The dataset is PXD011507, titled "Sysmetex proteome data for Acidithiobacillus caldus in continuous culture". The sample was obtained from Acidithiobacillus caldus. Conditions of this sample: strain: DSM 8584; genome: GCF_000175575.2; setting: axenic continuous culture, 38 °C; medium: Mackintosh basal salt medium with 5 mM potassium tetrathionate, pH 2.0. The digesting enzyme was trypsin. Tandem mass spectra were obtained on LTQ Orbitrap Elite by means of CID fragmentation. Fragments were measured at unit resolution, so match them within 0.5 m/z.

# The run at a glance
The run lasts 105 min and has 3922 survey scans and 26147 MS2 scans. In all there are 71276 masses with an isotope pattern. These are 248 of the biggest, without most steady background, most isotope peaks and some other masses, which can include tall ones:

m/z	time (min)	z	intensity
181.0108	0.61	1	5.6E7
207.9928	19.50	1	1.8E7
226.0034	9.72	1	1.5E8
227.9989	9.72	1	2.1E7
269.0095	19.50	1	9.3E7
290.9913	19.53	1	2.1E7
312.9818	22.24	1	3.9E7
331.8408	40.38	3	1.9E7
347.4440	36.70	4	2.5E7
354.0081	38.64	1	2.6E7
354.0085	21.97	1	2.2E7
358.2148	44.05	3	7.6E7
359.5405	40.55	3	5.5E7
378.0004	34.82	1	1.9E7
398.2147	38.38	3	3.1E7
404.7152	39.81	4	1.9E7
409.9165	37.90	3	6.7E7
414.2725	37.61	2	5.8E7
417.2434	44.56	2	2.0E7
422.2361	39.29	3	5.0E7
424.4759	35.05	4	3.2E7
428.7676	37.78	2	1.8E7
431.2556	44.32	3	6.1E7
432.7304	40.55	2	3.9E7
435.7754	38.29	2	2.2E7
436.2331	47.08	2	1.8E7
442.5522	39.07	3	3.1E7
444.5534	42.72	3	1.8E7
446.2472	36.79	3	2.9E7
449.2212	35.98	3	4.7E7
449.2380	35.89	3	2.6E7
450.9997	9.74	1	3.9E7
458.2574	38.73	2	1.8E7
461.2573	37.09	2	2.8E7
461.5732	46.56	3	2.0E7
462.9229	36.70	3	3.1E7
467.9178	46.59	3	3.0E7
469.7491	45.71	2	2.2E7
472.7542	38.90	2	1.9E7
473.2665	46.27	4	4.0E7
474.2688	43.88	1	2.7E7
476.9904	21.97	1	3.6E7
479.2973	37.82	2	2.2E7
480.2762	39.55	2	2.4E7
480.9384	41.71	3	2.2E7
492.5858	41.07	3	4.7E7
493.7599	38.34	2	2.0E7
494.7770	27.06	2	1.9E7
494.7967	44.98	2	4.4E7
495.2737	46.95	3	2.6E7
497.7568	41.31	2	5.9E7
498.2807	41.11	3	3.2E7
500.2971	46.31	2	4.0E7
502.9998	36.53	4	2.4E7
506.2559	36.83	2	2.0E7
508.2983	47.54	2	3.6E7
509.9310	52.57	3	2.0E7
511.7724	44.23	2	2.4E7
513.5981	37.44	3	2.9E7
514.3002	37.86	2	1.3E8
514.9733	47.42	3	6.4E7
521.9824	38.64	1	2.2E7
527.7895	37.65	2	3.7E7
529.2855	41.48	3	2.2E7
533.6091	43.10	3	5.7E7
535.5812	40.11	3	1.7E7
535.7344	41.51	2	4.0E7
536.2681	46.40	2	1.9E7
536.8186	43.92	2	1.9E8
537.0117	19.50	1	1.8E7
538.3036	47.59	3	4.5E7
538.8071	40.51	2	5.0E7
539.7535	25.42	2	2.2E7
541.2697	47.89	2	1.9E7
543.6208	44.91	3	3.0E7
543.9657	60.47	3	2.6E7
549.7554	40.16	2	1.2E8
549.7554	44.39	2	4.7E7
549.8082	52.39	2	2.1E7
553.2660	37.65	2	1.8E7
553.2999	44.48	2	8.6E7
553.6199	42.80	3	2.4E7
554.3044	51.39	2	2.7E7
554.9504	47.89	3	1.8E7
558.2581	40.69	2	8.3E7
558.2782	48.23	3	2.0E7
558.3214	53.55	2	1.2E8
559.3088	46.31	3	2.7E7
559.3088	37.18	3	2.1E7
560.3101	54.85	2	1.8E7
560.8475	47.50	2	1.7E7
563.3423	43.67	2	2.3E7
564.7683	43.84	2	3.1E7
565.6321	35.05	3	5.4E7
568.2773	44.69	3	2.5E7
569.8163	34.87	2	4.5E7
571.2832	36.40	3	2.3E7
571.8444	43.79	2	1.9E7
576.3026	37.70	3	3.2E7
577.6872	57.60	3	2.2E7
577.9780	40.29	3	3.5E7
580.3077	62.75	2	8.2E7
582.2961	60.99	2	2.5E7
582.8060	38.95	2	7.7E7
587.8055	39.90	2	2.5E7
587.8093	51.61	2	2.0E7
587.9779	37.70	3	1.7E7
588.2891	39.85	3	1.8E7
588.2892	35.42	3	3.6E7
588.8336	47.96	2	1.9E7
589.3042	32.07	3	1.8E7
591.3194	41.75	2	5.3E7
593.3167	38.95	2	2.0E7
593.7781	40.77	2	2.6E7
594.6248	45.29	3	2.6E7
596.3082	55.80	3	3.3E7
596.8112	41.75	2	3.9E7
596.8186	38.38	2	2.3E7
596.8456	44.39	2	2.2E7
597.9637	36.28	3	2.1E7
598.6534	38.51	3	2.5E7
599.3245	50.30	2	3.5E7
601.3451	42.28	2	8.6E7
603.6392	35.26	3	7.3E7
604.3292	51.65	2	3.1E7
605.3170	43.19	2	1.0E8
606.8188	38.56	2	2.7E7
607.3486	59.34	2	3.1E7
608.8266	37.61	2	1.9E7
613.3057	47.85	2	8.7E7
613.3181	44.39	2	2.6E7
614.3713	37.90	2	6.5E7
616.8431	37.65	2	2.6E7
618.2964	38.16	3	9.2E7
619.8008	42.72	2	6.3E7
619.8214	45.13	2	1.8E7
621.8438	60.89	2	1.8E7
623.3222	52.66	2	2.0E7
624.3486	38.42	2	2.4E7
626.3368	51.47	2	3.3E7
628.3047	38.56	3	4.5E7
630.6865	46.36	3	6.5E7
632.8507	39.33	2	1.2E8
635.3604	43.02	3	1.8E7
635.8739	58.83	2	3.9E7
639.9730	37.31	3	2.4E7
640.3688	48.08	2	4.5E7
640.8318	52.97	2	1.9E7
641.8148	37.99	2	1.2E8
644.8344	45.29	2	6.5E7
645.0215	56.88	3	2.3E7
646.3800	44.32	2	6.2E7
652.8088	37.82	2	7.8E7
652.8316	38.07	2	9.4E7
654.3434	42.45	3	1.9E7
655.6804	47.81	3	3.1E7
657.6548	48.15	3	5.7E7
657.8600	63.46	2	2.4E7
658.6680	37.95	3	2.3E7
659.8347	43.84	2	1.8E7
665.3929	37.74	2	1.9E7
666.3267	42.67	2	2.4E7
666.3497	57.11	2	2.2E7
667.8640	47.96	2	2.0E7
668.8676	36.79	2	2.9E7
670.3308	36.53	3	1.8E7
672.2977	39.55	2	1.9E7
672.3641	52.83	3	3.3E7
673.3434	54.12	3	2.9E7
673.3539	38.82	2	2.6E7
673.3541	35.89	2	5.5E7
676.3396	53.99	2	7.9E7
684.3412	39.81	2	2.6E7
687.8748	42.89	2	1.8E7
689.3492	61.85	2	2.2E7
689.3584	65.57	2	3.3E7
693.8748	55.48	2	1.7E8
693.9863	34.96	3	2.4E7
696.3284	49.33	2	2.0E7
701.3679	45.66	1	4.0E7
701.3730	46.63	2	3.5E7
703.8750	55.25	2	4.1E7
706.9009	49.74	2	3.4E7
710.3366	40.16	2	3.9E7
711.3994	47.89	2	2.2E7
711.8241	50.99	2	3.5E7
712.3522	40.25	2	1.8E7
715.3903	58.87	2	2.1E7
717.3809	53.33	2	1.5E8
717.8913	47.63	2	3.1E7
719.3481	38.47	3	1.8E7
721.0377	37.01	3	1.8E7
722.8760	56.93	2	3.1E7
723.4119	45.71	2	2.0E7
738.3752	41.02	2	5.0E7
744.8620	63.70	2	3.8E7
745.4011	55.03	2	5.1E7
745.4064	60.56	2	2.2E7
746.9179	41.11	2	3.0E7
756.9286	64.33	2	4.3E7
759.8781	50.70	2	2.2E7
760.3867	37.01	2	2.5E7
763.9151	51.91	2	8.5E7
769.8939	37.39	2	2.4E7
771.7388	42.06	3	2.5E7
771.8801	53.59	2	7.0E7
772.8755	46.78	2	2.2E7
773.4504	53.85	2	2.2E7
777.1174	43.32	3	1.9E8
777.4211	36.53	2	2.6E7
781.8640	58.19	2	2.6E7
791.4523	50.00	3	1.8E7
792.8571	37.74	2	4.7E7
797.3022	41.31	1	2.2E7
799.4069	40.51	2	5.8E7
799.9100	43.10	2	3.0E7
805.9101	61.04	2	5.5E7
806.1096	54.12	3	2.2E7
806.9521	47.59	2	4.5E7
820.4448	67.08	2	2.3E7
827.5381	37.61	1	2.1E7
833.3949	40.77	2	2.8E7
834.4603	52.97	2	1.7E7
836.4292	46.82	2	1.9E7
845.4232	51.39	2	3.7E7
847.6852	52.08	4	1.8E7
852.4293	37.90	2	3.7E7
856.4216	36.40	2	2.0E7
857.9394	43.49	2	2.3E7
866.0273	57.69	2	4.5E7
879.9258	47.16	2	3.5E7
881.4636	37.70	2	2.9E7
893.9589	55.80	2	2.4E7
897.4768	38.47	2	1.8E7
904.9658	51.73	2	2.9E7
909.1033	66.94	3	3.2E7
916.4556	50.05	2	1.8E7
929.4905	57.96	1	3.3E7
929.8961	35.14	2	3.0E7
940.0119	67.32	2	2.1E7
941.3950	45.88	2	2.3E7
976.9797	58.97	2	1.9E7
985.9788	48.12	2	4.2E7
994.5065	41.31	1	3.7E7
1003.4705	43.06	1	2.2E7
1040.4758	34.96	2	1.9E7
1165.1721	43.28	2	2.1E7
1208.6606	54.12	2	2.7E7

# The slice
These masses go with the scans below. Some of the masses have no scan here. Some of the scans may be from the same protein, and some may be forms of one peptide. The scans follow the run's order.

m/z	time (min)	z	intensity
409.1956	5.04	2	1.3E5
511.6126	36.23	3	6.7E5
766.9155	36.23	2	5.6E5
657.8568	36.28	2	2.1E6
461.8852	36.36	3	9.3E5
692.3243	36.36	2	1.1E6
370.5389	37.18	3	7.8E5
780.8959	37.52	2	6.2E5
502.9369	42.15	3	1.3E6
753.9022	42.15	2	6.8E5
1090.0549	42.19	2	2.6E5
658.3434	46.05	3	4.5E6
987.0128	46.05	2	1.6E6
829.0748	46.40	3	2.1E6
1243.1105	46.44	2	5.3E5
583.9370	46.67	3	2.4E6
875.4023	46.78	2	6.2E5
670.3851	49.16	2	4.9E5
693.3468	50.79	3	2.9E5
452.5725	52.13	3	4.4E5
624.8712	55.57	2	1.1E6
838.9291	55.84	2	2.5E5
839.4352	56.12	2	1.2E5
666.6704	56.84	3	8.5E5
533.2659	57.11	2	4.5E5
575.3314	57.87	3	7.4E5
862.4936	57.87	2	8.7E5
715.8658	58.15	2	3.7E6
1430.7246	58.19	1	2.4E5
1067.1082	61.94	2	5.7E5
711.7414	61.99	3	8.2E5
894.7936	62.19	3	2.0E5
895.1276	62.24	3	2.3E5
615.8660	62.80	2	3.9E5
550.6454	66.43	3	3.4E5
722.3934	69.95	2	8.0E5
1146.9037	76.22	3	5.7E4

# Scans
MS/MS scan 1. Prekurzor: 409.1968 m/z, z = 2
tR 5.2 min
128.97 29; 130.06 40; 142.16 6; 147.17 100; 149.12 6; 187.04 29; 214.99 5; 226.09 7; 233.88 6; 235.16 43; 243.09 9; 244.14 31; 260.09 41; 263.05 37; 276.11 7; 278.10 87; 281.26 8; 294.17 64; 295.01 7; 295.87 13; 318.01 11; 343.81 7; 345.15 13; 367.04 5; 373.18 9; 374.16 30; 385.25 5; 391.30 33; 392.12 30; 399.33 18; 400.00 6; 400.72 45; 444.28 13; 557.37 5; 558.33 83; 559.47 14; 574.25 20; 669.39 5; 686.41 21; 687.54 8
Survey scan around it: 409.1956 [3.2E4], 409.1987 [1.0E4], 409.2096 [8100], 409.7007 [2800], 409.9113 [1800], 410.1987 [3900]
Annotation:
147.17 y1 +K
244.14 y2 +P
373.18 y3 +E
444.28 y4 +A
558.33 y5 +N
686.41 y6 +Q
343.81 y6^2+
260.09 b2 +MQ
374.16 b3 +N
574.25 b5 +AE
130.06 y1-NH3
226.09 y2-H2O
669.39 y6-NH3
243.09 b2-NH3
557.37 b5-NH3
559.47 y5 13C
687.54 y6 13C
Candidate: MQNAEPK
Assignment confidence: fairly high, 90%
Protein: Uncharacterized protein (BAE27_10475, A0A1E7YLG6)

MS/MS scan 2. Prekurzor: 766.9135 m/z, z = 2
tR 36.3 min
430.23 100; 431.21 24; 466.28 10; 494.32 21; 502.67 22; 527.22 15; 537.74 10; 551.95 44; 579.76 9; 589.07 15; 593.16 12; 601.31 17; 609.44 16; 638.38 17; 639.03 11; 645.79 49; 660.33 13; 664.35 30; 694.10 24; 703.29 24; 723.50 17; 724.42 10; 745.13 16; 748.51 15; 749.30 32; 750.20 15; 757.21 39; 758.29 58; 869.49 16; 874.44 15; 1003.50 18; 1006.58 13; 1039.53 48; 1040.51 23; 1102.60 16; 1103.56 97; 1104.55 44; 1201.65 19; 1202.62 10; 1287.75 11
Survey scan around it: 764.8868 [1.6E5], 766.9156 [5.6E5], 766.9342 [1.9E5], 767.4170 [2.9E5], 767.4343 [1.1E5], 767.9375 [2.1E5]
Annotation:
430.23 y4
1039.53 y10
589.07 y11^2+ +H
638.38 y12^2+ +V
723.50 y14^2+ +AV
494.32 b5
1103.56 b11
1287.75 b13 +PS
527.22 y5-H2O
466.28 a5
758.29 precursor-H2O^2+
431.21 y4 13C
1040.51 y10 13C
1104.55 b11 13C
Candidate: SAVVHPQAVVDPSAR
Assignment confidence: high, 99%
Protein: Acyl-[acyl-carrier-protein]--UDP-N-acetylglucosamine O-acyltransferase (lpxA, A0A1E7YKB5)

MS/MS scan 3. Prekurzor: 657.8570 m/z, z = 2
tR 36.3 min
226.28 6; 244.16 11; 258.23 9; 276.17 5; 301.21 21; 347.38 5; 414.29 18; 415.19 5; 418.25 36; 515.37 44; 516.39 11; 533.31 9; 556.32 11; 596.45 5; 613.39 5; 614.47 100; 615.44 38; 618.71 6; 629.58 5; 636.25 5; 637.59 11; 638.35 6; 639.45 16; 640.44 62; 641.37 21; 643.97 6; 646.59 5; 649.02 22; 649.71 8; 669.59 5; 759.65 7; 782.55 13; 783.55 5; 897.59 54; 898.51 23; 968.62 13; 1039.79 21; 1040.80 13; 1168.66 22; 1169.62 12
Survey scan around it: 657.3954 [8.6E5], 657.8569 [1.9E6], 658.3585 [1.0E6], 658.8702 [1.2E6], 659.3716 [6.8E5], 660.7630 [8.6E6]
Annotation:
276.17 y2 +EK
347.38 y3 +A
418.25 y4 +A
533.31 y5 +D
646.59 y6 +L
759.65 y7 +L
556.32 b5
669.59 b6 +L
782.55 b7 +L
897.59 b8 +D
968.62 b9 +A
1168.66 b11 +AE
258.23 y2-H2O
613.39 y11-H2O^2+
649.02 precursor-H2O^2+
649.71 precursor-NH3^2+
783.55 b7 13C
898.51 b8 13C
1169.62 b11 13C
Candidate: ARAQELLDAAEK
Assignment confidence: high, 99%
Protein: Peptidylprolyl isomerase (BAE27_06520, A0A1E7YNF6)

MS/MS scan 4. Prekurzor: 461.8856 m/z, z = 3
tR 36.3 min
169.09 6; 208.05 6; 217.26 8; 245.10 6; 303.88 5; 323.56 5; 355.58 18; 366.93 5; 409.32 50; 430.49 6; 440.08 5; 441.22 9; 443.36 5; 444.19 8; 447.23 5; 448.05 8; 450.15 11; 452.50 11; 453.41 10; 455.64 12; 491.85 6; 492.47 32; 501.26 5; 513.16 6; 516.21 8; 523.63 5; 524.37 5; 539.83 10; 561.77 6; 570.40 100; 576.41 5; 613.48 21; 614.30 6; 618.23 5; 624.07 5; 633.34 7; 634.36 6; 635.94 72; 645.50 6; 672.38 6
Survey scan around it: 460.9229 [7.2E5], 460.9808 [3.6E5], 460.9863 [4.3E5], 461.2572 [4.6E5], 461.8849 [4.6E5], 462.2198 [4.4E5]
Annotation:
524.37 y3 +YWR
570.40 y8^2+
635.94 y9^2+ +M
245.10 b2 +IM
Candidate: IMDKEDQYWR
Assignment confidence: high, 99%
Protein: Glucose-6-phosphate 1-dehydrogenase (zwf, A0A1E7YQX7)

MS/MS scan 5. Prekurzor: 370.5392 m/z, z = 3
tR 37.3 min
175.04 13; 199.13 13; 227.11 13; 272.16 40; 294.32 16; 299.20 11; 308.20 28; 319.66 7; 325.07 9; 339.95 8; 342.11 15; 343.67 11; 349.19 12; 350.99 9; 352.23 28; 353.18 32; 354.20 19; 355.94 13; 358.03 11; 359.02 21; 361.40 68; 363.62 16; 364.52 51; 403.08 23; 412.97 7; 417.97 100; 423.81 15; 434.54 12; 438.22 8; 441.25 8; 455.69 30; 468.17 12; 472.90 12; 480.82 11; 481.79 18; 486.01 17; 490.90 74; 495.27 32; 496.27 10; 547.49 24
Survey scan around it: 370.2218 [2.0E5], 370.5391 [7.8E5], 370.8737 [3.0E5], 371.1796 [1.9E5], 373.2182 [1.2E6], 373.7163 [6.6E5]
Annotation:
438.22 y3 +YQK
495.27 y4 +G
417.97 y7^2+ +LPE
481.79 y8^2+ +K
308.20 b5^2+
361.40 y6^2+ or a3
364.52 precursor-H2O^3+
496.27 y4 13C
Candidate: FKLPEGYQK
Assignment confidence: low, 55%
Protein: NAD-dependent dehydratase (BAE30_11500, A0A1E7YTI0), if the peptide is right

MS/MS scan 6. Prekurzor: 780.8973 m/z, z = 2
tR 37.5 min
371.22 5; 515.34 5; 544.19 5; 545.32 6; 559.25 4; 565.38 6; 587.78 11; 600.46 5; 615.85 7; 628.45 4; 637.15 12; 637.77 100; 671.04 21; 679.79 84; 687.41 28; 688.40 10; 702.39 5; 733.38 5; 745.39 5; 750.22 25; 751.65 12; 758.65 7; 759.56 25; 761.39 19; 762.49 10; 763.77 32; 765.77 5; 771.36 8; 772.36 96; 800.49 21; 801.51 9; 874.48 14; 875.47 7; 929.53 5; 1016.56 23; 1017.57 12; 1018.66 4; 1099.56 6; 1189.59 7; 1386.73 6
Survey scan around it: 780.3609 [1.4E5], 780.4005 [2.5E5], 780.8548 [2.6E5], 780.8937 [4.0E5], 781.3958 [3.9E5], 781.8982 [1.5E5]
Annotation:
687.41 y5
800.49 y6 +L
929.53 y7 +E
1016.56 y8 +S
637.77 y10^2+ +TR
745.39 y12^2+ +SE
545.32 b5
761.39 b7 +SE
874.48 b8 +L
1099.56 b10 +PQ
1386.73 b12 +WT
628.45 y10-H2O^2+
371.22 b4-H2O
733.38 a7
772.36 precursor-H2O^2+
688.40 y5 13C
762.49 b7 13C
801.51 y6 13C
875.47 b8 13C
1017.57 y8 13C
Candidate: ASETRSELPQWTR
Assignment confidence: high, 99%
Protein: Chromosome partitioning protein ParA (BAE27_10780, A0A1E7Z0G1)

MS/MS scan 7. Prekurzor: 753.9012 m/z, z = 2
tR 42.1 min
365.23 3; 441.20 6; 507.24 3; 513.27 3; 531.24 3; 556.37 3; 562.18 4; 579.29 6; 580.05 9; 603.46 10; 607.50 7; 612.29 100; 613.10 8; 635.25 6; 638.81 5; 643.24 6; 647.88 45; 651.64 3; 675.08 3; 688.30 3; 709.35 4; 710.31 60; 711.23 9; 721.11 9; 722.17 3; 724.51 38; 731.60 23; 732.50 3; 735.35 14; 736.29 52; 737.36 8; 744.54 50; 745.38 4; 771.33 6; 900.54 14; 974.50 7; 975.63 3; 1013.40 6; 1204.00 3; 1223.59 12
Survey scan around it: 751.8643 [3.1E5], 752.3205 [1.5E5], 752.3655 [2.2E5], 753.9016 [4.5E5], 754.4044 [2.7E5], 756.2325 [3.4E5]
Annotation:
441.20 y3 +HER
556.37 y4 +D
643.24 y5 +S
771.33 y6 +Q
900.54 y7 +E
1013.40 y8 +L
507.24 y8^2+
1223.59 y10 +PL
612.29 y10^2+
647.88 y11^2+ +A
607.50 b6
736.29 b7 +E
603.46 y10-H2O^2+
638.81 y11-H2O^2+
744.54 precursor-H2O^2+
737.36 b7 13C
Candidate: VLAPLLEQSDHER
Assignment confidence: high, 99%
Protein: RNA polymerase sigma factor (BAE27_02845, A0A1E7YQ52)

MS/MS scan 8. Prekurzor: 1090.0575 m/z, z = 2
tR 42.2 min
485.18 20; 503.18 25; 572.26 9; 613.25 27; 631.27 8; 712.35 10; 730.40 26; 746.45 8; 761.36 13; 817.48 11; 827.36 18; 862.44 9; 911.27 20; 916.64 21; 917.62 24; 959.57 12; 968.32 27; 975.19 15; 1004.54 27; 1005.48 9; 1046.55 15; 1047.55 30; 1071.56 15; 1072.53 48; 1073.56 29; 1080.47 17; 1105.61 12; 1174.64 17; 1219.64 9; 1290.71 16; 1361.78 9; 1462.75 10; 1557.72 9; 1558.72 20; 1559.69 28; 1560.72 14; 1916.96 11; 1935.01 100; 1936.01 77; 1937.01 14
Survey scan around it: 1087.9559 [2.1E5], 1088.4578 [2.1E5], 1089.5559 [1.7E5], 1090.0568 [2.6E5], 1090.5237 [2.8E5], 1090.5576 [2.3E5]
Annotation:
1004.54 y10
1105.61 y11 +T
1290.71 y13 +GK
1361.78 y14 +A
1462.75 y15 +T
911.27 y19^2+
1936.01 y20 +D
817.48 b8
1174.64 b12
1935.01 b20
485.18 b5-NH3
1916.96 b20-H2O
1080.47 precursor-H2O^2+
1005.48 y10 13C
1937.01 y20 13C
Candidate: IEDSGTLTAGKTPSSGVFADPK with an M+1 precursor
Assignment confidence: fairly high, 90%
Protein: Peptidylprolyl isomerase (BAE27_06520, A0A1E7YNF6)

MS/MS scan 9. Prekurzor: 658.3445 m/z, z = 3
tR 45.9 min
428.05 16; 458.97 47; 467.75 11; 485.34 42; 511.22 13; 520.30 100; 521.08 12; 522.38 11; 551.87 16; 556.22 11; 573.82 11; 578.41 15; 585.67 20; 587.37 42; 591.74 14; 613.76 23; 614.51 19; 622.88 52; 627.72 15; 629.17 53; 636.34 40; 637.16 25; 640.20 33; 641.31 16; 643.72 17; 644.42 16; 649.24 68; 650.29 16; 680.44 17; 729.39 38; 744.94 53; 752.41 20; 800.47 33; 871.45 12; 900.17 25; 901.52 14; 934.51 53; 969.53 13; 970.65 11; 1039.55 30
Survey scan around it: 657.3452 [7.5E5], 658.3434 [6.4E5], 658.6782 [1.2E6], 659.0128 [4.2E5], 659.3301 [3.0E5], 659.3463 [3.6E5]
Annotation:
485.34 y4
729.39 y6 +DE
800.47 y7 +A
871.45 y8 +A
1039.55 y10 +PA
520.30 y10^2+
934.51 b9
467.75 b9^2+
551.87 b11^2+ +PA
587.37 b12^2+ +A
622.88 b13^2+ +A
680.44 b14^2+ +D
744.94 b15^2+ +E
900.17 b18^2+ +PNV
458.97 b9-H2O^2+
578.41 b12-H2O^2+
Candidate: IHLDPISSAPAAADEPNVR
Assignment confidence: fairly high, 90%
Protein: Amino acid-binding protein (BAE27_14000, A0A1E7YJC7)

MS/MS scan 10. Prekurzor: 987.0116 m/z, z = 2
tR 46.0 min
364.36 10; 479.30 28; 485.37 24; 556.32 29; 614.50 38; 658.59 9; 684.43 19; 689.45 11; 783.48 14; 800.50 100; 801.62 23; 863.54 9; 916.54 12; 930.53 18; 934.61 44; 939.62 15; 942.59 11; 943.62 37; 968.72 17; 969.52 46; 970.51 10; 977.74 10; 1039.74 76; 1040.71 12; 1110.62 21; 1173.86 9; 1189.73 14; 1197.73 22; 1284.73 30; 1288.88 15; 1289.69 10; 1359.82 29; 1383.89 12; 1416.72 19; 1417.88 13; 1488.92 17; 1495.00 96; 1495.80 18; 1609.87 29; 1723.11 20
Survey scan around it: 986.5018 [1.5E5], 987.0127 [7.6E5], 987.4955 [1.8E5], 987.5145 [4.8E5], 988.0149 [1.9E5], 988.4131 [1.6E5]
Same neutral mass as scan 9, in a different charge state and at about the same time. Shared peaks include scan 9's b9, y4, y7 and y10.
Annotation:
485.37 y4
614.50 y5 +E
800.50 y7 +AD
942.59 y9 +AA
1039.74 y10 +P
1110.62 y11 +A
1197.73 y12 +S
1284.73 y13 +S
1495.00 y15 +PI
1609.87 y16 +D
1723.11 y17 +L
930.53 y18^2+ +H
364.36 b3 +IHL
479.30 b4 +D
689.45 b6 +PI
863.54 b8 +SS
934.61 b9 +A
1173.86 b12 +PAA
1359.82 b14 +AD
1488.92 b15 +E
783.48 y7-NH3
916.54 b9-H2O
801.62 y7 13C
1040.71 y10 13C
1495.80 y15 13C
Candidate: IHLDPISSAPAAADEPNVR
Assignment confidence: high, 99%
Protein: Amino acid-binding protein (BAE27_14000, A0A1E7YJC7)

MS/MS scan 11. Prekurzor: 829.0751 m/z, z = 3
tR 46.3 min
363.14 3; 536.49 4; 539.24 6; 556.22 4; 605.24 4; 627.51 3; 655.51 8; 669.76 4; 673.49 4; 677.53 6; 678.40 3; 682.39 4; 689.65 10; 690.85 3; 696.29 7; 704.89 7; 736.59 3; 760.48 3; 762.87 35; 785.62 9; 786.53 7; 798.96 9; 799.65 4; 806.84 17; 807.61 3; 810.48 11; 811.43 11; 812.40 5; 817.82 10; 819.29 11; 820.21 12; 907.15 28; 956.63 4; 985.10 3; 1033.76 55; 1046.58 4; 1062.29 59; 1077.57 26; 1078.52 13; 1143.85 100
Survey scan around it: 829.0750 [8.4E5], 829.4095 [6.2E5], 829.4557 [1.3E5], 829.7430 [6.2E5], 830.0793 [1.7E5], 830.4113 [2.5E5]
Annotation:
760.48 y8
1077.57 y11 +PGY
907.15 y17^2+
605.24 y17^3+
985.10 y19^2+ +GV
1033.76 y20^2+ +P
1062.29 y21^2+ +G
1143.85 y22^2+ +Y
762.87 y22^3+
363.14 b3 +AQY
673.49 b7
655.51 b12^2+
704.89 b13^2+ +V
689.65 y20^3+ or y7
1078.52 y11 13C
Candidate: AQYGPGVIEEQHVPGYADEAGVAK
Assignment confidence: high, 99%
Protein: Glucose-6-phosphate 1-dehydrogenase (zwf, A0A1E7YQX7)

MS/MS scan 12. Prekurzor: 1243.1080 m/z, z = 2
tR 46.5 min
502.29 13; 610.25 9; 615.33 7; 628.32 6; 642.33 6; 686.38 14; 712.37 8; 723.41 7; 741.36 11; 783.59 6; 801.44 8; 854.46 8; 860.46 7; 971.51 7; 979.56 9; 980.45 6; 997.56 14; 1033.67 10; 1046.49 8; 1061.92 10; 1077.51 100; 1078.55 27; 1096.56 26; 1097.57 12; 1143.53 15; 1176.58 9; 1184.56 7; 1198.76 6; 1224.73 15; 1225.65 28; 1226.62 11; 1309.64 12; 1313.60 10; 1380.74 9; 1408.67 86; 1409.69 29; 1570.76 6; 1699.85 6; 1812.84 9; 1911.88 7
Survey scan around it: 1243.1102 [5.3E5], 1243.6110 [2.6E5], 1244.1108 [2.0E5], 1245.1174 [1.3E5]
The same neutral mass as scan 11, in a different charge state and at about the same time. Shared peaks include that scan's y11, y20^2+, y21^2+ and y22^2+.
Annotation:
980.45 y10
1077.51 y11 +P
1176.58 y12 +V
1313.60 y13 +H
1570.76 y15 +EQ
1699.85 y16 +E
1812.84 y17 +I
1033.67 y20^2+ +PGV
1061.92 y21^2+ +G
1143.53 y22^2+ +Y
1309.64 b12
1408.67 b13 +V
712.37 y14-H2O^2+
1198.76 y23-H2O^2+
854.46 b16-H2O^2+
1380.74 a13
1078.55 y11 13C
1409.69 b13 13C
Candidate: AQYGPGVIEEQHVPGYADEAGVAK
Assignment confidence: fairly high, 90%
Protein: Glucose-6-phosphate 1-dehydrogenase (zwf, A0A1E7YQX7)

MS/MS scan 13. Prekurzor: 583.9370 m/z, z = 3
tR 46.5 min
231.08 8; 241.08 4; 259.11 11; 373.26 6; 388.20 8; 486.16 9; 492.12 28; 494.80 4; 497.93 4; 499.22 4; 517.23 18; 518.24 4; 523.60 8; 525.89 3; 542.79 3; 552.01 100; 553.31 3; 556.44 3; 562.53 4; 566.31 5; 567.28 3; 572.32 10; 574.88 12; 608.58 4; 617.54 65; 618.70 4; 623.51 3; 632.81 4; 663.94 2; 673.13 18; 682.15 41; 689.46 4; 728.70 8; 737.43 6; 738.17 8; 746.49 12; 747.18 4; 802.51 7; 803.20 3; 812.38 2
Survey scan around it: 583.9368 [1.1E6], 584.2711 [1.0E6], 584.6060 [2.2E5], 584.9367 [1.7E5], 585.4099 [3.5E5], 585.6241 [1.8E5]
Annotation:
373.26 y3 +PEK
623.51 y5 +HI
494.80 y8^2+ +HID
523.60 y9^2+ +G
552.01 y10^2+ +G
617.54 y11^2+ +M
682.15 y12^2+ +E
746.49 y13^2+ +E
259.11 b2 +[Gln->pyro-Glu]-QF
388.20 b3 +E
517.23 b4 +E
632.81 b11^2+
689.46 b12^2+ +I
802.51 b14^2+ +PE
241.08 b2-H2O
499.22 b4-H2O
231.08 a2
518.24 b4 13C
Candidate: [Gln->pyro-Glu]-QFEEMGGHIDHIPEK
Assignment confidence: high, 99%
Protein: Uncharacterized protein (BAE27_10475, A0A1E7YLG6)

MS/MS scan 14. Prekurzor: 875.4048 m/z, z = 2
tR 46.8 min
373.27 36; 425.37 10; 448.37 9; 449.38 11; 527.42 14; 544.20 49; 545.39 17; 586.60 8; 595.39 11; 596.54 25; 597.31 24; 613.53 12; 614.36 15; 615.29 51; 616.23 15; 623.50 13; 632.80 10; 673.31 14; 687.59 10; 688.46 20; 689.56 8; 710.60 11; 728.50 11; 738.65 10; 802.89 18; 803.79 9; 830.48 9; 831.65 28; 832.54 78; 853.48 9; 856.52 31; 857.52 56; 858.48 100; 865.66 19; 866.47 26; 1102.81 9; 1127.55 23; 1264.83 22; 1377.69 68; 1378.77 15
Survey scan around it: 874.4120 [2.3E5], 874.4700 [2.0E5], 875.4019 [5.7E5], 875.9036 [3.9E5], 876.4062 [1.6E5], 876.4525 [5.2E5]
The same neutral mass as scan 13, in a different charge state and at about the same time. The peaks in common include scan 13's b11^2+, y3 and y5.
Annotation:
373.27 y3 +PEK
623.50 y5 +HI
1127.55 b10
632.80 b11^2+ +H
1377.69 b12 +I
688.46 b6-NH3
866.47 precursor-H2O^2+
689.56 b6-NH3 13C
1378.77 b12 13C
Candidate: [Gln->pyro-Glu]-QFEEMGGHIDHIPEK
Assignment confidence: fairly high, 90%
Protein: Uncharacterized protein (BAE27_10475, A0A1E7YLG6)

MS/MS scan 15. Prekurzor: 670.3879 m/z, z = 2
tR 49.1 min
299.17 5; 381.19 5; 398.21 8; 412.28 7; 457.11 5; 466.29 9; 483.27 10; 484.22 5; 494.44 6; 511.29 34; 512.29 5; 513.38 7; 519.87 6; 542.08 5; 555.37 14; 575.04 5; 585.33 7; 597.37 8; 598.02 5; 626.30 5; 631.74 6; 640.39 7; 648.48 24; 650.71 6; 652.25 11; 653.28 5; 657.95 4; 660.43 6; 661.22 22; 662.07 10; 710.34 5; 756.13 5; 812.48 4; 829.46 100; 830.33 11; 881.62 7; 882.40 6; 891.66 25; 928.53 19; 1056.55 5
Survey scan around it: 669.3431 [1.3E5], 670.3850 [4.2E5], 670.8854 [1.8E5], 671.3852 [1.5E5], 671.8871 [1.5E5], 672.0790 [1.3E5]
Annotation:
829.46 y8
928.53 y9 +V
1056.55 y10 +Q
585.33 y11^2+ +L
412.28 b4
511.29 b5 +V
881.62 b9
513.38 y5-NH3
812.48 y8-NH3
494.44 b5-NH3
483.27 a5
661.22 precursor-H2O^2+
830.33 y8 13C
Candidate: LGLQVPDSALAQK
Assignment confidence: fairly high, 90%
Protein: Peptidylprolyl isomerase (BAE27_06520, A0A1E7YNF6)

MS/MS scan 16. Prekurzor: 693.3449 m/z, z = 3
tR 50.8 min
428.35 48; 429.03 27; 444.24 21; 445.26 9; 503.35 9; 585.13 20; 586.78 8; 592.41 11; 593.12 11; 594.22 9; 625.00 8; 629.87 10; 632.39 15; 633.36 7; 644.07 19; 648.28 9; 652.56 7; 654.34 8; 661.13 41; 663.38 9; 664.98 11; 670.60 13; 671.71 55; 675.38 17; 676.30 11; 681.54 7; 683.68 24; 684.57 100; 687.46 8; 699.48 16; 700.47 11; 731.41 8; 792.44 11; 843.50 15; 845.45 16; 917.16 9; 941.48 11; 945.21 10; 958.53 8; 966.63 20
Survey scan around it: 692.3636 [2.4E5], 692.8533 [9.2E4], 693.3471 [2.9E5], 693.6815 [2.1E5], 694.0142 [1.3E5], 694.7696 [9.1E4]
Annotation:
792.44 y7
644.07 b11^2+
843.50 b15^2+
917.16 b16^2+ +F
966.63 b17^2+ +V
687.46 precursor-H2O^3+
Candidate: FVRNPEEAEDVAQEAFVK
Assignment confidence: low, 45%
Protein: RNA polymerase sigma factor (BAE27_02845, A0A1E7YQ52), if the peptide is right

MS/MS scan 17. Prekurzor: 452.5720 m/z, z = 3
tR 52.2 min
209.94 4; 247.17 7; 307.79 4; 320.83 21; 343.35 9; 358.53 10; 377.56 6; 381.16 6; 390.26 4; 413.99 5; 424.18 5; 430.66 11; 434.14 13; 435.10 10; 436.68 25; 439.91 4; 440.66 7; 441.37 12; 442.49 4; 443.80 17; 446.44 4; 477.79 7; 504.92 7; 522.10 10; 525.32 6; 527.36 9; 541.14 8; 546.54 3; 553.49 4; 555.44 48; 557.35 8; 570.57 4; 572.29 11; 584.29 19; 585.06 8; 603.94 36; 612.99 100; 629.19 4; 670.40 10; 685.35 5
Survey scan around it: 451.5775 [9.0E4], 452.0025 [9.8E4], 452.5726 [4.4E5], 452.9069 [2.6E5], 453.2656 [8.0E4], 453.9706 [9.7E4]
Annotation:
525.32 y4
504.92 y8^2+
555.44 y9^2+ +T
612.99 y10^2+ +D
247.17 b2 +MD
603.94 y10-H2O^2+
Candidate: MDTLQEILQHK
Assignment confidence: very low, 35%
Protein: Indole-3-glycerol phosphate synthase (trpC, A0A1E7YIZ4), if the peptide is right

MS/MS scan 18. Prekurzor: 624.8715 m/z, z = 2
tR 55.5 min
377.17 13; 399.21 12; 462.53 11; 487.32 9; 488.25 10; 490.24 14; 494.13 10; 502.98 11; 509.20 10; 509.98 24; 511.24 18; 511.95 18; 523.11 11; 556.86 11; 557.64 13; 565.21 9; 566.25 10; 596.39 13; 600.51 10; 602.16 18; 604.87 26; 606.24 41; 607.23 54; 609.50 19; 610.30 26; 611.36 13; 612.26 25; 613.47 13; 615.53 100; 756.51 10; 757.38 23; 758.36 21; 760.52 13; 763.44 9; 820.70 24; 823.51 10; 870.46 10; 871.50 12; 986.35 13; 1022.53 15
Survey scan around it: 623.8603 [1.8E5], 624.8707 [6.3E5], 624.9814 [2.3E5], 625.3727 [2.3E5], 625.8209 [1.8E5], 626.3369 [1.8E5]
Annotation:
487.32 y4
600.51 y5 +L
763.44 y6 +Y
1022.53 y9 +TTG
511.95 y9^2+
615.53 precursor-H2O^2+
Candidate: LLTTGYLQALR
Assignment confidence: high, 99%
Protein: Peptidylprolyl isomerase (BAE27_06520, A0A1E7YNF6)

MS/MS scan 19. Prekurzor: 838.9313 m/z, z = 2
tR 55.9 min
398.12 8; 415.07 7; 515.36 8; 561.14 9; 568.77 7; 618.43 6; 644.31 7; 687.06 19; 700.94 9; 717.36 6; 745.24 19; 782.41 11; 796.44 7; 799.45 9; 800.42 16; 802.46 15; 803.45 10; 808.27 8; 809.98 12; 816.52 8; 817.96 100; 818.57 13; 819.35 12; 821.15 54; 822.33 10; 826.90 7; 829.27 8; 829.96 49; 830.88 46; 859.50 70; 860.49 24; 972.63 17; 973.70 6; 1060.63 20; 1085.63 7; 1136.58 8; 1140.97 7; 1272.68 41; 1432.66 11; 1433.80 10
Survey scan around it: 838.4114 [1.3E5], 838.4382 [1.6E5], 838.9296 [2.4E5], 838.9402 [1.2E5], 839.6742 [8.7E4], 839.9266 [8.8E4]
Annotation:
515.36 y4
644.31 y5 +E
802.46 y7 +GT
859.50 y8 +G
972.63 y9 +L
1085.63 y10 +L
818.57 b9
800.42 b9-H2O
745.24 y6 or y15^2+
829.96 precursor-H2O^2+
860.49 y8 13C
973.70 y9 13C
Candidate: TSGSSGDLLGGTENLLR
Assignment confidence: fairly high, 90%
Protein: Chemotaxis protein CheZ (BAE27_04870, A0A1E7YP56)

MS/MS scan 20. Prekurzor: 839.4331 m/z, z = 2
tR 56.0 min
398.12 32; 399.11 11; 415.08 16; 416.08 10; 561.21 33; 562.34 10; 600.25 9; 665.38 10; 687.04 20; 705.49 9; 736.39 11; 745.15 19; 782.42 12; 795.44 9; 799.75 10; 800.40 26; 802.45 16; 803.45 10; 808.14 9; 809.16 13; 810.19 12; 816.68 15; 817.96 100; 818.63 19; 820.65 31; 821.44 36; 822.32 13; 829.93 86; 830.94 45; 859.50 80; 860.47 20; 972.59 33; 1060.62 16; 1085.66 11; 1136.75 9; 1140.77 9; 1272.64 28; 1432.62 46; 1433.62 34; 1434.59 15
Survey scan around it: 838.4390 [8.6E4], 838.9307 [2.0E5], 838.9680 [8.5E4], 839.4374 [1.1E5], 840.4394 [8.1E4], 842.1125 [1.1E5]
Annotation:
802.45 y7
859.50 y8 +G
972.59 y9 +L
1085.66 y10 +L
705.49 b8
818.63 b9 +L
800.40 b9-H2O
745.15 y15^2+ or y6
829.93 precursor-H2O^2+
803.45 y7 13C
860.47 y8 13C
Candidate: TSGSSGDLLGGTENLLR with an M+1 precursor
Assignment confidence: fairly high, 90%
Protein: Chemotaxis protein CheZ (BAE27_04870, A0A1E7YP56)

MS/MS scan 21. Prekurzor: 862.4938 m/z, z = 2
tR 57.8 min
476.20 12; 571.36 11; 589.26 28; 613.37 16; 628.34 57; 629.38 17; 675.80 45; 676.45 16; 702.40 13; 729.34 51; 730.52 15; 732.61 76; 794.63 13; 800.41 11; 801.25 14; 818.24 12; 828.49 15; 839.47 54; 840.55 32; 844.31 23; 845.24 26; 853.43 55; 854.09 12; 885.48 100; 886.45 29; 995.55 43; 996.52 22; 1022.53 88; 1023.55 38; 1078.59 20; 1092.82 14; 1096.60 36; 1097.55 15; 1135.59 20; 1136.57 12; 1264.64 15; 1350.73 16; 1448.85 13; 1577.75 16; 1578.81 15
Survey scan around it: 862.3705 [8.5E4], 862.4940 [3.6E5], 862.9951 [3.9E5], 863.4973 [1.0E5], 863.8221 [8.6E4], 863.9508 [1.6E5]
Annotation:
628.34 y6
729.34 y7 +T
828.49 y8 +V
885.48 y9 +G
1022.53 y10 +H
1135.59 y11 +L
1350.73 y14 +SGA
675.80 y14^2+
732.61 y15^2+ +I
589.26 b6
702.40 b7 +L
839.47 b8 +H
995.55 b10 +GV
1096.60 b11 +T
1264.64 b13 +PA
1448.85 b15 +AL
1577.75 b16 +E
571.36 b6-H2O
1078.59 b11-H2O
853.43 precursor-H2O^2+
629.38 y6 13C
730.52 y7 13C
840.55 b8 13C
886.45 y9 13C
996.52 b10 13C
1023.55 y10 13C
1097.55 b11 13C
1136.57 y11 13C
1578.81 b16 13C
Candidate: FIISGALHGVTPAALEK
Assignment confidence: high, 99%
Protein: Uncharacterized protein (BAE27_10475, A0A1E7YLG6)

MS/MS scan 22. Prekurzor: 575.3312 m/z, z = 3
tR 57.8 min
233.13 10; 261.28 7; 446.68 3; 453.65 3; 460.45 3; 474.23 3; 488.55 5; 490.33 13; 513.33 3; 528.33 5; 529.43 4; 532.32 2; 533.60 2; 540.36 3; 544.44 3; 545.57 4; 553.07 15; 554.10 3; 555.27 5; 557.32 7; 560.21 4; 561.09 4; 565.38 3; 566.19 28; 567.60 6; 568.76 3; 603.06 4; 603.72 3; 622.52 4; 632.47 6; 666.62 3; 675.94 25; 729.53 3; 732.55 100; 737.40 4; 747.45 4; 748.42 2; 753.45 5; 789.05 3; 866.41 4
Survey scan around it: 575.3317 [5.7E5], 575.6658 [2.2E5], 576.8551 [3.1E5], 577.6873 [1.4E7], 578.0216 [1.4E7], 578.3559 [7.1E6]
The same neutral mass as scan 21, at another charge and at about the same time. Recurring here: that scan's y7, y14^2+ and y15^2+.
Annotation:
729.53 y7
632.47 y13^2+
675.94 y14^2+ +S
732.55 y15^2+ +I
789.05 y16^2+ +I
261.28 b2 +FI
513.33 y5-H2O
233.13 a2
490.33 a5
Candidate: FIISGALHGVTPAALEK
Assignment confidence: fairly high, 90%
Protein: Uncharacterized protein (BAE27_10475, A0A1E7YLG6)

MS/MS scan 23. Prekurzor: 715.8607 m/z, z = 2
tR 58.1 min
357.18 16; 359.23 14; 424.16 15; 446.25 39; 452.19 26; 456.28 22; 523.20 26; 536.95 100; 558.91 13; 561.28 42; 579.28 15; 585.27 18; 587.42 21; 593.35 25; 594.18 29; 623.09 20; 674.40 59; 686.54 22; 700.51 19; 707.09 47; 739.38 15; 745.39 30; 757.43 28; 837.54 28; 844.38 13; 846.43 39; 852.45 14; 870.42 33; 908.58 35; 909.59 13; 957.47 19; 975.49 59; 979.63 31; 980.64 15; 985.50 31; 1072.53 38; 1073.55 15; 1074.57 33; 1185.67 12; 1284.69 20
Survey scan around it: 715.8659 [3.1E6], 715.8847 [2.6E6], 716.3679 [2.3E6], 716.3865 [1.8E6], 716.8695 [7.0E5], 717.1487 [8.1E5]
Annotation:
446.25 y4
561.28 y5 +D
674.40 y6 +L
745.39 y7 +A
846.43 y8 +T
975.49 y9 +E
1074.57 y10 +V
357.18 b4
456.28 b5 +V
585.27 b6 +E
757.43 b8 +TA
870.42 b9 +L
985.50 b10 +D
1284.69 b13 +PAM
1185.67 y12-NH3
739.38 b8-H2O
852.45 b9-H2O
957.47 y9-H2O or a10
707.09 precursor-H2O^2+
Candidate: DLGAVETALDPAMK
Assignment confidence: fairly high, 90%
Protein: Amino acid-binding protein (BAE27_14000, A0A1E7YJC7)

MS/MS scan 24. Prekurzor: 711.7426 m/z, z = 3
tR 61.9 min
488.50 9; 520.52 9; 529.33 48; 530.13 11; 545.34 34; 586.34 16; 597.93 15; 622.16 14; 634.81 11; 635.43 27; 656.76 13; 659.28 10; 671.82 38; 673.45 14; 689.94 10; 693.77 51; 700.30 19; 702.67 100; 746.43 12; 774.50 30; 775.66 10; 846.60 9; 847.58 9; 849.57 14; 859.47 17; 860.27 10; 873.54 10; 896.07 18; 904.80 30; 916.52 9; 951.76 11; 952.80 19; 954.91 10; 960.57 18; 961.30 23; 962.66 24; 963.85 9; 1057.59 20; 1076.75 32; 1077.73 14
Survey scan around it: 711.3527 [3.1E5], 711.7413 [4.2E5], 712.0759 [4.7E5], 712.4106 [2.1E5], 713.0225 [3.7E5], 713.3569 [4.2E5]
Annotation:
545.34 y4
673.45 y5 +Q
774.50 y6 +T
873.54 y7 +V
960.57 y8 +S
1057.59 y9 +P
529.33 y9^2+
586.34 y10^2+ +N
904.80 y16^2+
961.30 y17^2+ +L
849.57 b8
962.66 b9 +L
1076.75 b10 +N
859.47 b16^2+
622.16 b12-H2O^2+
775.66 y6 13C
963.85 b9 13C
1077.73 b10 13C
Candidate: VILPNQALLNPSVTQEIQR
Assignment confidence: high, 99%
Protein: Peptidylprolyl isomerase (BAE27_06520, A0A1E7YNF6)

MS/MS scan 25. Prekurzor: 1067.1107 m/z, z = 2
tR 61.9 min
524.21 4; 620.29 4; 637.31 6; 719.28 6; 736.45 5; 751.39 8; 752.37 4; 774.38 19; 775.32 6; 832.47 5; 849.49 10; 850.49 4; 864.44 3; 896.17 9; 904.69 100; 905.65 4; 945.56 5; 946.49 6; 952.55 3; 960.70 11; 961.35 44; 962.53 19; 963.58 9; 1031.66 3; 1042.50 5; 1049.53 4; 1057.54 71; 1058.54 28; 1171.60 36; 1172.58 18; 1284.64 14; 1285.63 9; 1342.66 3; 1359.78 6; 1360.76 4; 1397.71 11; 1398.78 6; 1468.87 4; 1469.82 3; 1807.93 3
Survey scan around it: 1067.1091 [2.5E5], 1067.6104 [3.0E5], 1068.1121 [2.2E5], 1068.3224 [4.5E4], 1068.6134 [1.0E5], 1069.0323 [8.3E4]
The same neutral mass as scan 24, in a different charge state and at about the same time. Shared peaks include that scan's b8, y6, y9, y16^2+ and y17^2+.
Annotation:
774.38 y6
1057.54 y9 +PSV
1171.60 y10 +N
1284.64 y11 +L
1397.71 y12 +L
1468.87 y13 +A
1807.93 y16 +PNQ
904.69 y16^2+
961.35 y17^2+ +L
736.45 b7
849.49 b8 +L
1359.78 b13
719.28 b7-NH3
832.47 b8-NH3
945.56 b9-NH3
1342.66 b13-NH3
637.31 a6
775.32 y6 13C
850.49 b8 13C
1058.54 y9 13C
1172.58 y10 13C
1285.63 y11 13C
1360.76 b13 13C
1398.78 y12 13C
1469.82 y13 13C
Candidate: VILPNQALLNPSVTQEIQR
Assignment confidence: high, 99%
Protein: Peptidylprolyl isomerase (BAE27_06520, A0A1E7YNF6)

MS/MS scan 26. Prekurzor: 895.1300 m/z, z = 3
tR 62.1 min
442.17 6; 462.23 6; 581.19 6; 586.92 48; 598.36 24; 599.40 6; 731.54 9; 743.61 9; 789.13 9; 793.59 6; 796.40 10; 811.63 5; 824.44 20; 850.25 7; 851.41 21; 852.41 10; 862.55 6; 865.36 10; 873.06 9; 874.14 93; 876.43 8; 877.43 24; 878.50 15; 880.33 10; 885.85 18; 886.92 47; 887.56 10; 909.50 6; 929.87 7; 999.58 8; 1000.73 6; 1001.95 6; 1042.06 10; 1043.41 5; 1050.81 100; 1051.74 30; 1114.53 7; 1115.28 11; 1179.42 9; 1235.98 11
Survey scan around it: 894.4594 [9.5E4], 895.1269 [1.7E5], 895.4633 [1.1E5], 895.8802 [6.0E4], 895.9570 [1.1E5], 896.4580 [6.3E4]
Annotation:
796.40 y6
909.50 y7 +L
1001.95 y17^2+
1050.81 y18^2+ +P
743.61 y19^3+ +K
1179.42 y20^2+ +E
1235.98 y21^2+ +I
824.44 y21^3+
999.58 b9
887.56 b16^2+
1000.73 b9 13C
Candidate: IVIEKPFGDDLESAMQLNEQLHR with an M+1 precursor
Assignment confidence: fairly high, 90%
Protein: Glucose-6-phosphate 1-dehydrogenase (zwf, A0A1E7YQX7)

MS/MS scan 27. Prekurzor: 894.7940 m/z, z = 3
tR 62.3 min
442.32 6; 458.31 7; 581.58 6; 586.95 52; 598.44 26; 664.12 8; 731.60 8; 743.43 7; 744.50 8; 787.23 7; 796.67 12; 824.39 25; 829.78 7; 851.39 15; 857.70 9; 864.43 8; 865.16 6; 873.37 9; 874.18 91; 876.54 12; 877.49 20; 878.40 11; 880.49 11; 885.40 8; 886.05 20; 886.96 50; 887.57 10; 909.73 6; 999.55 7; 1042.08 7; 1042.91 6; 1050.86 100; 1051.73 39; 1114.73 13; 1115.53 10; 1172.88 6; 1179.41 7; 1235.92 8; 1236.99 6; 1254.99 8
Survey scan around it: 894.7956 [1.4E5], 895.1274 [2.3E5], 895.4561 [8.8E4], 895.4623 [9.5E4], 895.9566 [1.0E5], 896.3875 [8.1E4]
Annotation:
796.67 y6
909.73 y7 +L
664.12 y11^2+
1050.86 y18^2+
743.43 y19^3+ +K
1179.41 y20^2+ +E
1235.92 y21^2+ +I
824.39 y21^3+
999.55 b9
887.57 b16^2+
1254.99 b22^2+
1114.73 y19^2+ or b10
Candidate: IVIEKPFGDDLESAMQLNEQLHR
Assignment confidence: fairly high, 90%
Protein: Glucose-6-phosphate 1-dehydrogenase (zwf, A0A1E7YQX7)

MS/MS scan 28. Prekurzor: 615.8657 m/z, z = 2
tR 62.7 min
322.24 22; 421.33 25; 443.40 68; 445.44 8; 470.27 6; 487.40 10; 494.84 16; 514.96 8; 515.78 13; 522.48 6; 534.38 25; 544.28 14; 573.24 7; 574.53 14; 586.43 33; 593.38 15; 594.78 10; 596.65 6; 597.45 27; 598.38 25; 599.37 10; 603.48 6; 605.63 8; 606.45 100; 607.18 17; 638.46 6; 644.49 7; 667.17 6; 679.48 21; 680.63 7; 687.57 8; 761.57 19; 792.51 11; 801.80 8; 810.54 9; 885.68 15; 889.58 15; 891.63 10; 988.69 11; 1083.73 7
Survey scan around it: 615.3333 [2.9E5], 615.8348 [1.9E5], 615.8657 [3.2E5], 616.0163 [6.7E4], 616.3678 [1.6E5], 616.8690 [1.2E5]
Annotation:
322.24 y2 +FR
421.33 y3 +V
534.38 y4 +L
761.57 y6 +NL
889.58 y7 +Q
445.44 y7^2+
988.69 y8 +V
494.84 y8^2+
470.27 b4
810.54 b7 +NLL
1083.73 y9-H2O
679.48 b6-H2O
792.51 b7-H2O
891.63 b8-H2O
606.45 precursor-H2O^2+
680.63 b6-H2O 13C
Candidate: EIVQNLLVFR
Assignment confidence: high, 99%
Protein: Glucose-6-phosphate 1-dehydrogenase (zwf, A0A1E7YQX7)

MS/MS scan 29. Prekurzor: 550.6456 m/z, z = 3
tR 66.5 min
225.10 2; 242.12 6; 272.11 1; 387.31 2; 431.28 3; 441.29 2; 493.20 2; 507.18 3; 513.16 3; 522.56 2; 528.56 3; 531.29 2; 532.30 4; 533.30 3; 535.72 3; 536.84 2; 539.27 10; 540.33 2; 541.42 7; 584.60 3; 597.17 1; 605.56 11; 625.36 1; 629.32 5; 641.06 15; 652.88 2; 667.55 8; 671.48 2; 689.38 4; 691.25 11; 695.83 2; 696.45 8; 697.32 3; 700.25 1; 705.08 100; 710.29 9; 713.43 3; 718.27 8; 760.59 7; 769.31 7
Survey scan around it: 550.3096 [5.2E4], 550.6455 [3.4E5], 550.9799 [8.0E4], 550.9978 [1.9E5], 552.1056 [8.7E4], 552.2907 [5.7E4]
Annotation:
641.06 y11^2+
705.08 y12^2+ +Q
242.12 b2 +LQ
605.56 y10^2+ or b11^2+
Candidate: LQQALALLQMVEHR
Assignment confidence: high, 99%
Protein: Chemotaxis protein CheZ (BAE27_04870, A0A1E7YP56)

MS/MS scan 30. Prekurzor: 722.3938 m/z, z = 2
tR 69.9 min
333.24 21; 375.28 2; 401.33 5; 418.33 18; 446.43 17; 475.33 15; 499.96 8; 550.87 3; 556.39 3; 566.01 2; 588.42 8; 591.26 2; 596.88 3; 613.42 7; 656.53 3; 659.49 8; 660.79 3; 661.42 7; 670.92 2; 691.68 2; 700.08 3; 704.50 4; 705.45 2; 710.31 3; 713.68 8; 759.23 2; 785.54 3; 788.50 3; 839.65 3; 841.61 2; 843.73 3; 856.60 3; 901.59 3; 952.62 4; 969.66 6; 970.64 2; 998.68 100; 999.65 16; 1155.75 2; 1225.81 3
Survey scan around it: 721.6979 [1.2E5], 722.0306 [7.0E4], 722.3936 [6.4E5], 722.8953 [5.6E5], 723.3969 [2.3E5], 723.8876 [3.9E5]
Annotation:
475.33 y3 +WNR
588.42 y4 +I
659.49 y5 +A
788.50 y6 +E
901.59 y7 +I
998.68 y8 +P
499.96 y8^2+
556.39 y9^2+ +L
1225.81 y10 +N
613.42 y10^2+
333.24 b3 +FAN
446.43 b4 +L
656.53 b6 +PI
785.54 b7 +E
856.60 b8 +A
969.66 b9 +I
1155.75 b10 +W
839.65 b8-NH3
952.62 b9-NH3
418.33 a4
713.68 precursor-H2O^2+
970.64 b9 13C
999.65 y8 13C
Candidate: FANLPIEAIWNR
Assignment confidence: high, 99%
Protein: Glucose-6-phosphate 1-dehydrogenase (zwf, A0A1E7YQX7)

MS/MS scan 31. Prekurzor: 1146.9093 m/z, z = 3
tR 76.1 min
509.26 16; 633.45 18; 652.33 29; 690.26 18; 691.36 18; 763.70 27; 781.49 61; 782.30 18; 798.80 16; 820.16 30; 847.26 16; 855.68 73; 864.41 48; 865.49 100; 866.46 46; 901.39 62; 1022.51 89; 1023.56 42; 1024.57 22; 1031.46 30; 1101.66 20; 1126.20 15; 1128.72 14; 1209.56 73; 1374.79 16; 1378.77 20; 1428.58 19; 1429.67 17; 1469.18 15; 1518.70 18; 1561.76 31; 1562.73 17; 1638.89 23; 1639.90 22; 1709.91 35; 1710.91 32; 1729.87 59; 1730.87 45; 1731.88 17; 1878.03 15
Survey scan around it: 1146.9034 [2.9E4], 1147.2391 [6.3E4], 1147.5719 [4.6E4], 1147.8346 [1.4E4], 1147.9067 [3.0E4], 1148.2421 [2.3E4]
Annotation:
691.36 y6
1022.51 y9 +PSF
1561.76 y15
781.49 y15^2+
1729.87 y17 +PA
865.49 y17^2+
901.39 y18^2+ +A
1031.46 y20^2+ +FL
652.33 b7
633.45 b13^2+
1378.77 b14 +I
690.26 b14^2+
763.70 b15^2+ +F
1638.89 b16 +L
820.16 b16^2+
1709.91 b17 +A
855.68 b17^2+
1878.03 b19 +PA
1209.56 b25^2+
1374.79 b28^2+ +PSF
1469.18 b30^2+ +GM
1518.70 b31^2+ +V
509.26 a6
1023.56 y9 13C
1562.73 y15 13C
1639.90 b16 13C
1710.91 b17 13C
1730.87 y17 13C
Candidate: HSAAGLDPSLMNAIFLAPAPEGQGAPSFGMVEQK
Assignment confidence: fairly high, 90%
Protein: Peptidylprolyl isomerase (BAE27_06520, A0A1E7YNF6)

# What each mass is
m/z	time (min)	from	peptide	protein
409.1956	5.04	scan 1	MQNAEPK	Uncharacterized protein (A0A1E7YLG6)
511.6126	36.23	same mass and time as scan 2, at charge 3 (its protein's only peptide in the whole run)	SAVVHPQAVVDPSAR	lpxA (rests on one peptide)
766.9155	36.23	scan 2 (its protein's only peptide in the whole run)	SAVVHPQAVVDPSAR	lpxA (rests on one peptide)
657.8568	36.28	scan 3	ARAQELLDAAEK	Peptidylprolyl isomerase (A0A1E7YNF6)
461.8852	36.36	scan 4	IMDKEDQYWR	zwf
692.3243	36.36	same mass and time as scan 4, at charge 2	IMDKEDQYWR	zwf
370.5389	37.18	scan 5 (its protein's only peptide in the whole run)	FKLPEGYQK (uncertain)	NAD-dependent dehydratase (A0A1E7YTI0), if the peptide is right (rests on one peptide)
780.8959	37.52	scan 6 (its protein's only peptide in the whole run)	ASETRSELPQWTR	Chromosome partitioning protein ParA (A0A1E7Z0G1) (rests on one peptide)
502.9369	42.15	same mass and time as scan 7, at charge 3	VLAPLLEQSDHER	RNA polymerase sigma factor (A0A1E7YQ52)
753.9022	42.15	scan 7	VLAPLLEQSDHER	RNA polymerase sigma factor (A0A1E7YQ52)
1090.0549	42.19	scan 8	IEDSGTLTAGKTPSSGVFADPK with an M+1 precursor	Peptidylprolyl isomerase (A0A1E7YNF6)
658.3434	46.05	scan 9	IHLDPISSAPAAADEPNVR	Amino acid-binding protein (A0A1E7YJC7)
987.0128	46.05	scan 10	IHLDPISSAPAAADEPNVR	Amino acid-binding protein (A0A1E7YJC7)
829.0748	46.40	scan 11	AQYGPGVIEEQHVPGYADEAGVAK	zwf
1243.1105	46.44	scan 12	AQYGPGVIEEQHVPGYADEAGVAK	zwf
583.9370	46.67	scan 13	[Gln->pyro-Glu]-QFEEMGGHIDHIPEK	Uncharacterized protein (A0A1E7YLG6)
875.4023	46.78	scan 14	[Gln->pyro-Glu]-QFEEMGGHIDHIPEK	Uncharacterized protein (A0A1E7YLG6)
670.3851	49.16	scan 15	LGLQVPDSALAQK	Peptidylprolyl isomerase (A0A1E7YNF6)
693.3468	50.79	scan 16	FVRNPEEAEDVAQEAFVK (only a guess)	RNA polymerase sigma factor (A0A1E7YQ52), if the peptide is right
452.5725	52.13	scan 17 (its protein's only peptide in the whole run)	MDTLQEILQHK (only a guess)	trpC, if the peptide is right (rests on one peptide)
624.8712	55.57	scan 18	LLTTGYLQALR	Peptidylprolyl isomerase (A0A1E7YNF6)
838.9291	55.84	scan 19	TSGSSGDLLGGTENLLR	Chemotaxis protein CheZ (A0A1E7YP56)
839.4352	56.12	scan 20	TSGSSGDLLGGTENLLR with an M+1 precursor	Chemotaxis protein CheZ (A0A1E7YP56)
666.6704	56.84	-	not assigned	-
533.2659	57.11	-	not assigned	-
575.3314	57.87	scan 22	FIISGALHGVTPAALEK	Uncharacterized protein (A0A1E7YLG6)
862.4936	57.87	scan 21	FIISGALHGVTPAALEK	Uncharacterized protein (A0A1E7YLG6)
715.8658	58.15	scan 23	DLGAVETALDPAMK	Amino acid-binding protein (A0A1E7YJC7)
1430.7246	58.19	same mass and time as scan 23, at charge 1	DLGAVETALDPAMK	Amino acid-binding protein (A0A1E7YJC7)
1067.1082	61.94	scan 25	VILPNQALLNPSVTQEIQR	Peptidylprolyl isomerase (A0A1E7YNF6)
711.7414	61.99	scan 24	VILPNQALLNPSVTQEIQR	Peptidylprolyl isomerase (A0A1E7YNF6)
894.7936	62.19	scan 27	IVIEKPFGDDLESAMQLNEQLHR	zwf
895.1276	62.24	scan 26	IVIEKPFGDDLESAMQLNEQLHR with an M+1 precursor	zwf
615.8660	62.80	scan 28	EIVQNLLVFR	zwf
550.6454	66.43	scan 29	LQQALALLQMVEHR	Chemotaxis protein CheZ (A0A1E7YP56)
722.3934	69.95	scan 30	FANLPIEAIWNR	zwf
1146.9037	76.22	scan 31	HSAAGLDPSLMNAIFLAPAPEGQGAPSFGMVEQK	Peptidylprolyl isomerase (A0A1E7YNF6)

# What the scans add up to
- Scans 1, 13, 14, 21 and 22: 3 peptides of Uncharacterized protein (BAE27_10475, A0A1E7YLG6). These scans cover residues 1-7, 12-28 and 31-45 of its 122 residues.
- Scans 3, 8, 15, 18, 24, 25 and 31: 6 peptides of Peptidylprolyl isomerase (BAE27_06520, A0A1E7YNF6). These scans cover residues 107-119, 299-320, 384-395, 419-452, 463-481 and 490-500 of its 516 residues.
- Scans 4, 11, 12, 26, 27, 28 and 30: 5 peptides of Glucose-6-phosphate 1-dehydrogenase (zwf, A0A1E7YQX7). These scans cover residues 144-166, 183-204, 287-310 and 476-485 of its 488 residues.
- Scans 9, 10 and 23: 2 peptides of Amino acid-binding protein (BAE27_14000, A0A1E7YJC7). These scans cover residues 54-67 and 73-91 of its 173 residues.
- Scans 19, 20 and 29: 2 peptides of Chemotaxis protein CheZ (BAE27_04870, A0A1E7YP56). These scans cover residues 2-18 and 100-113 of its 153 residues.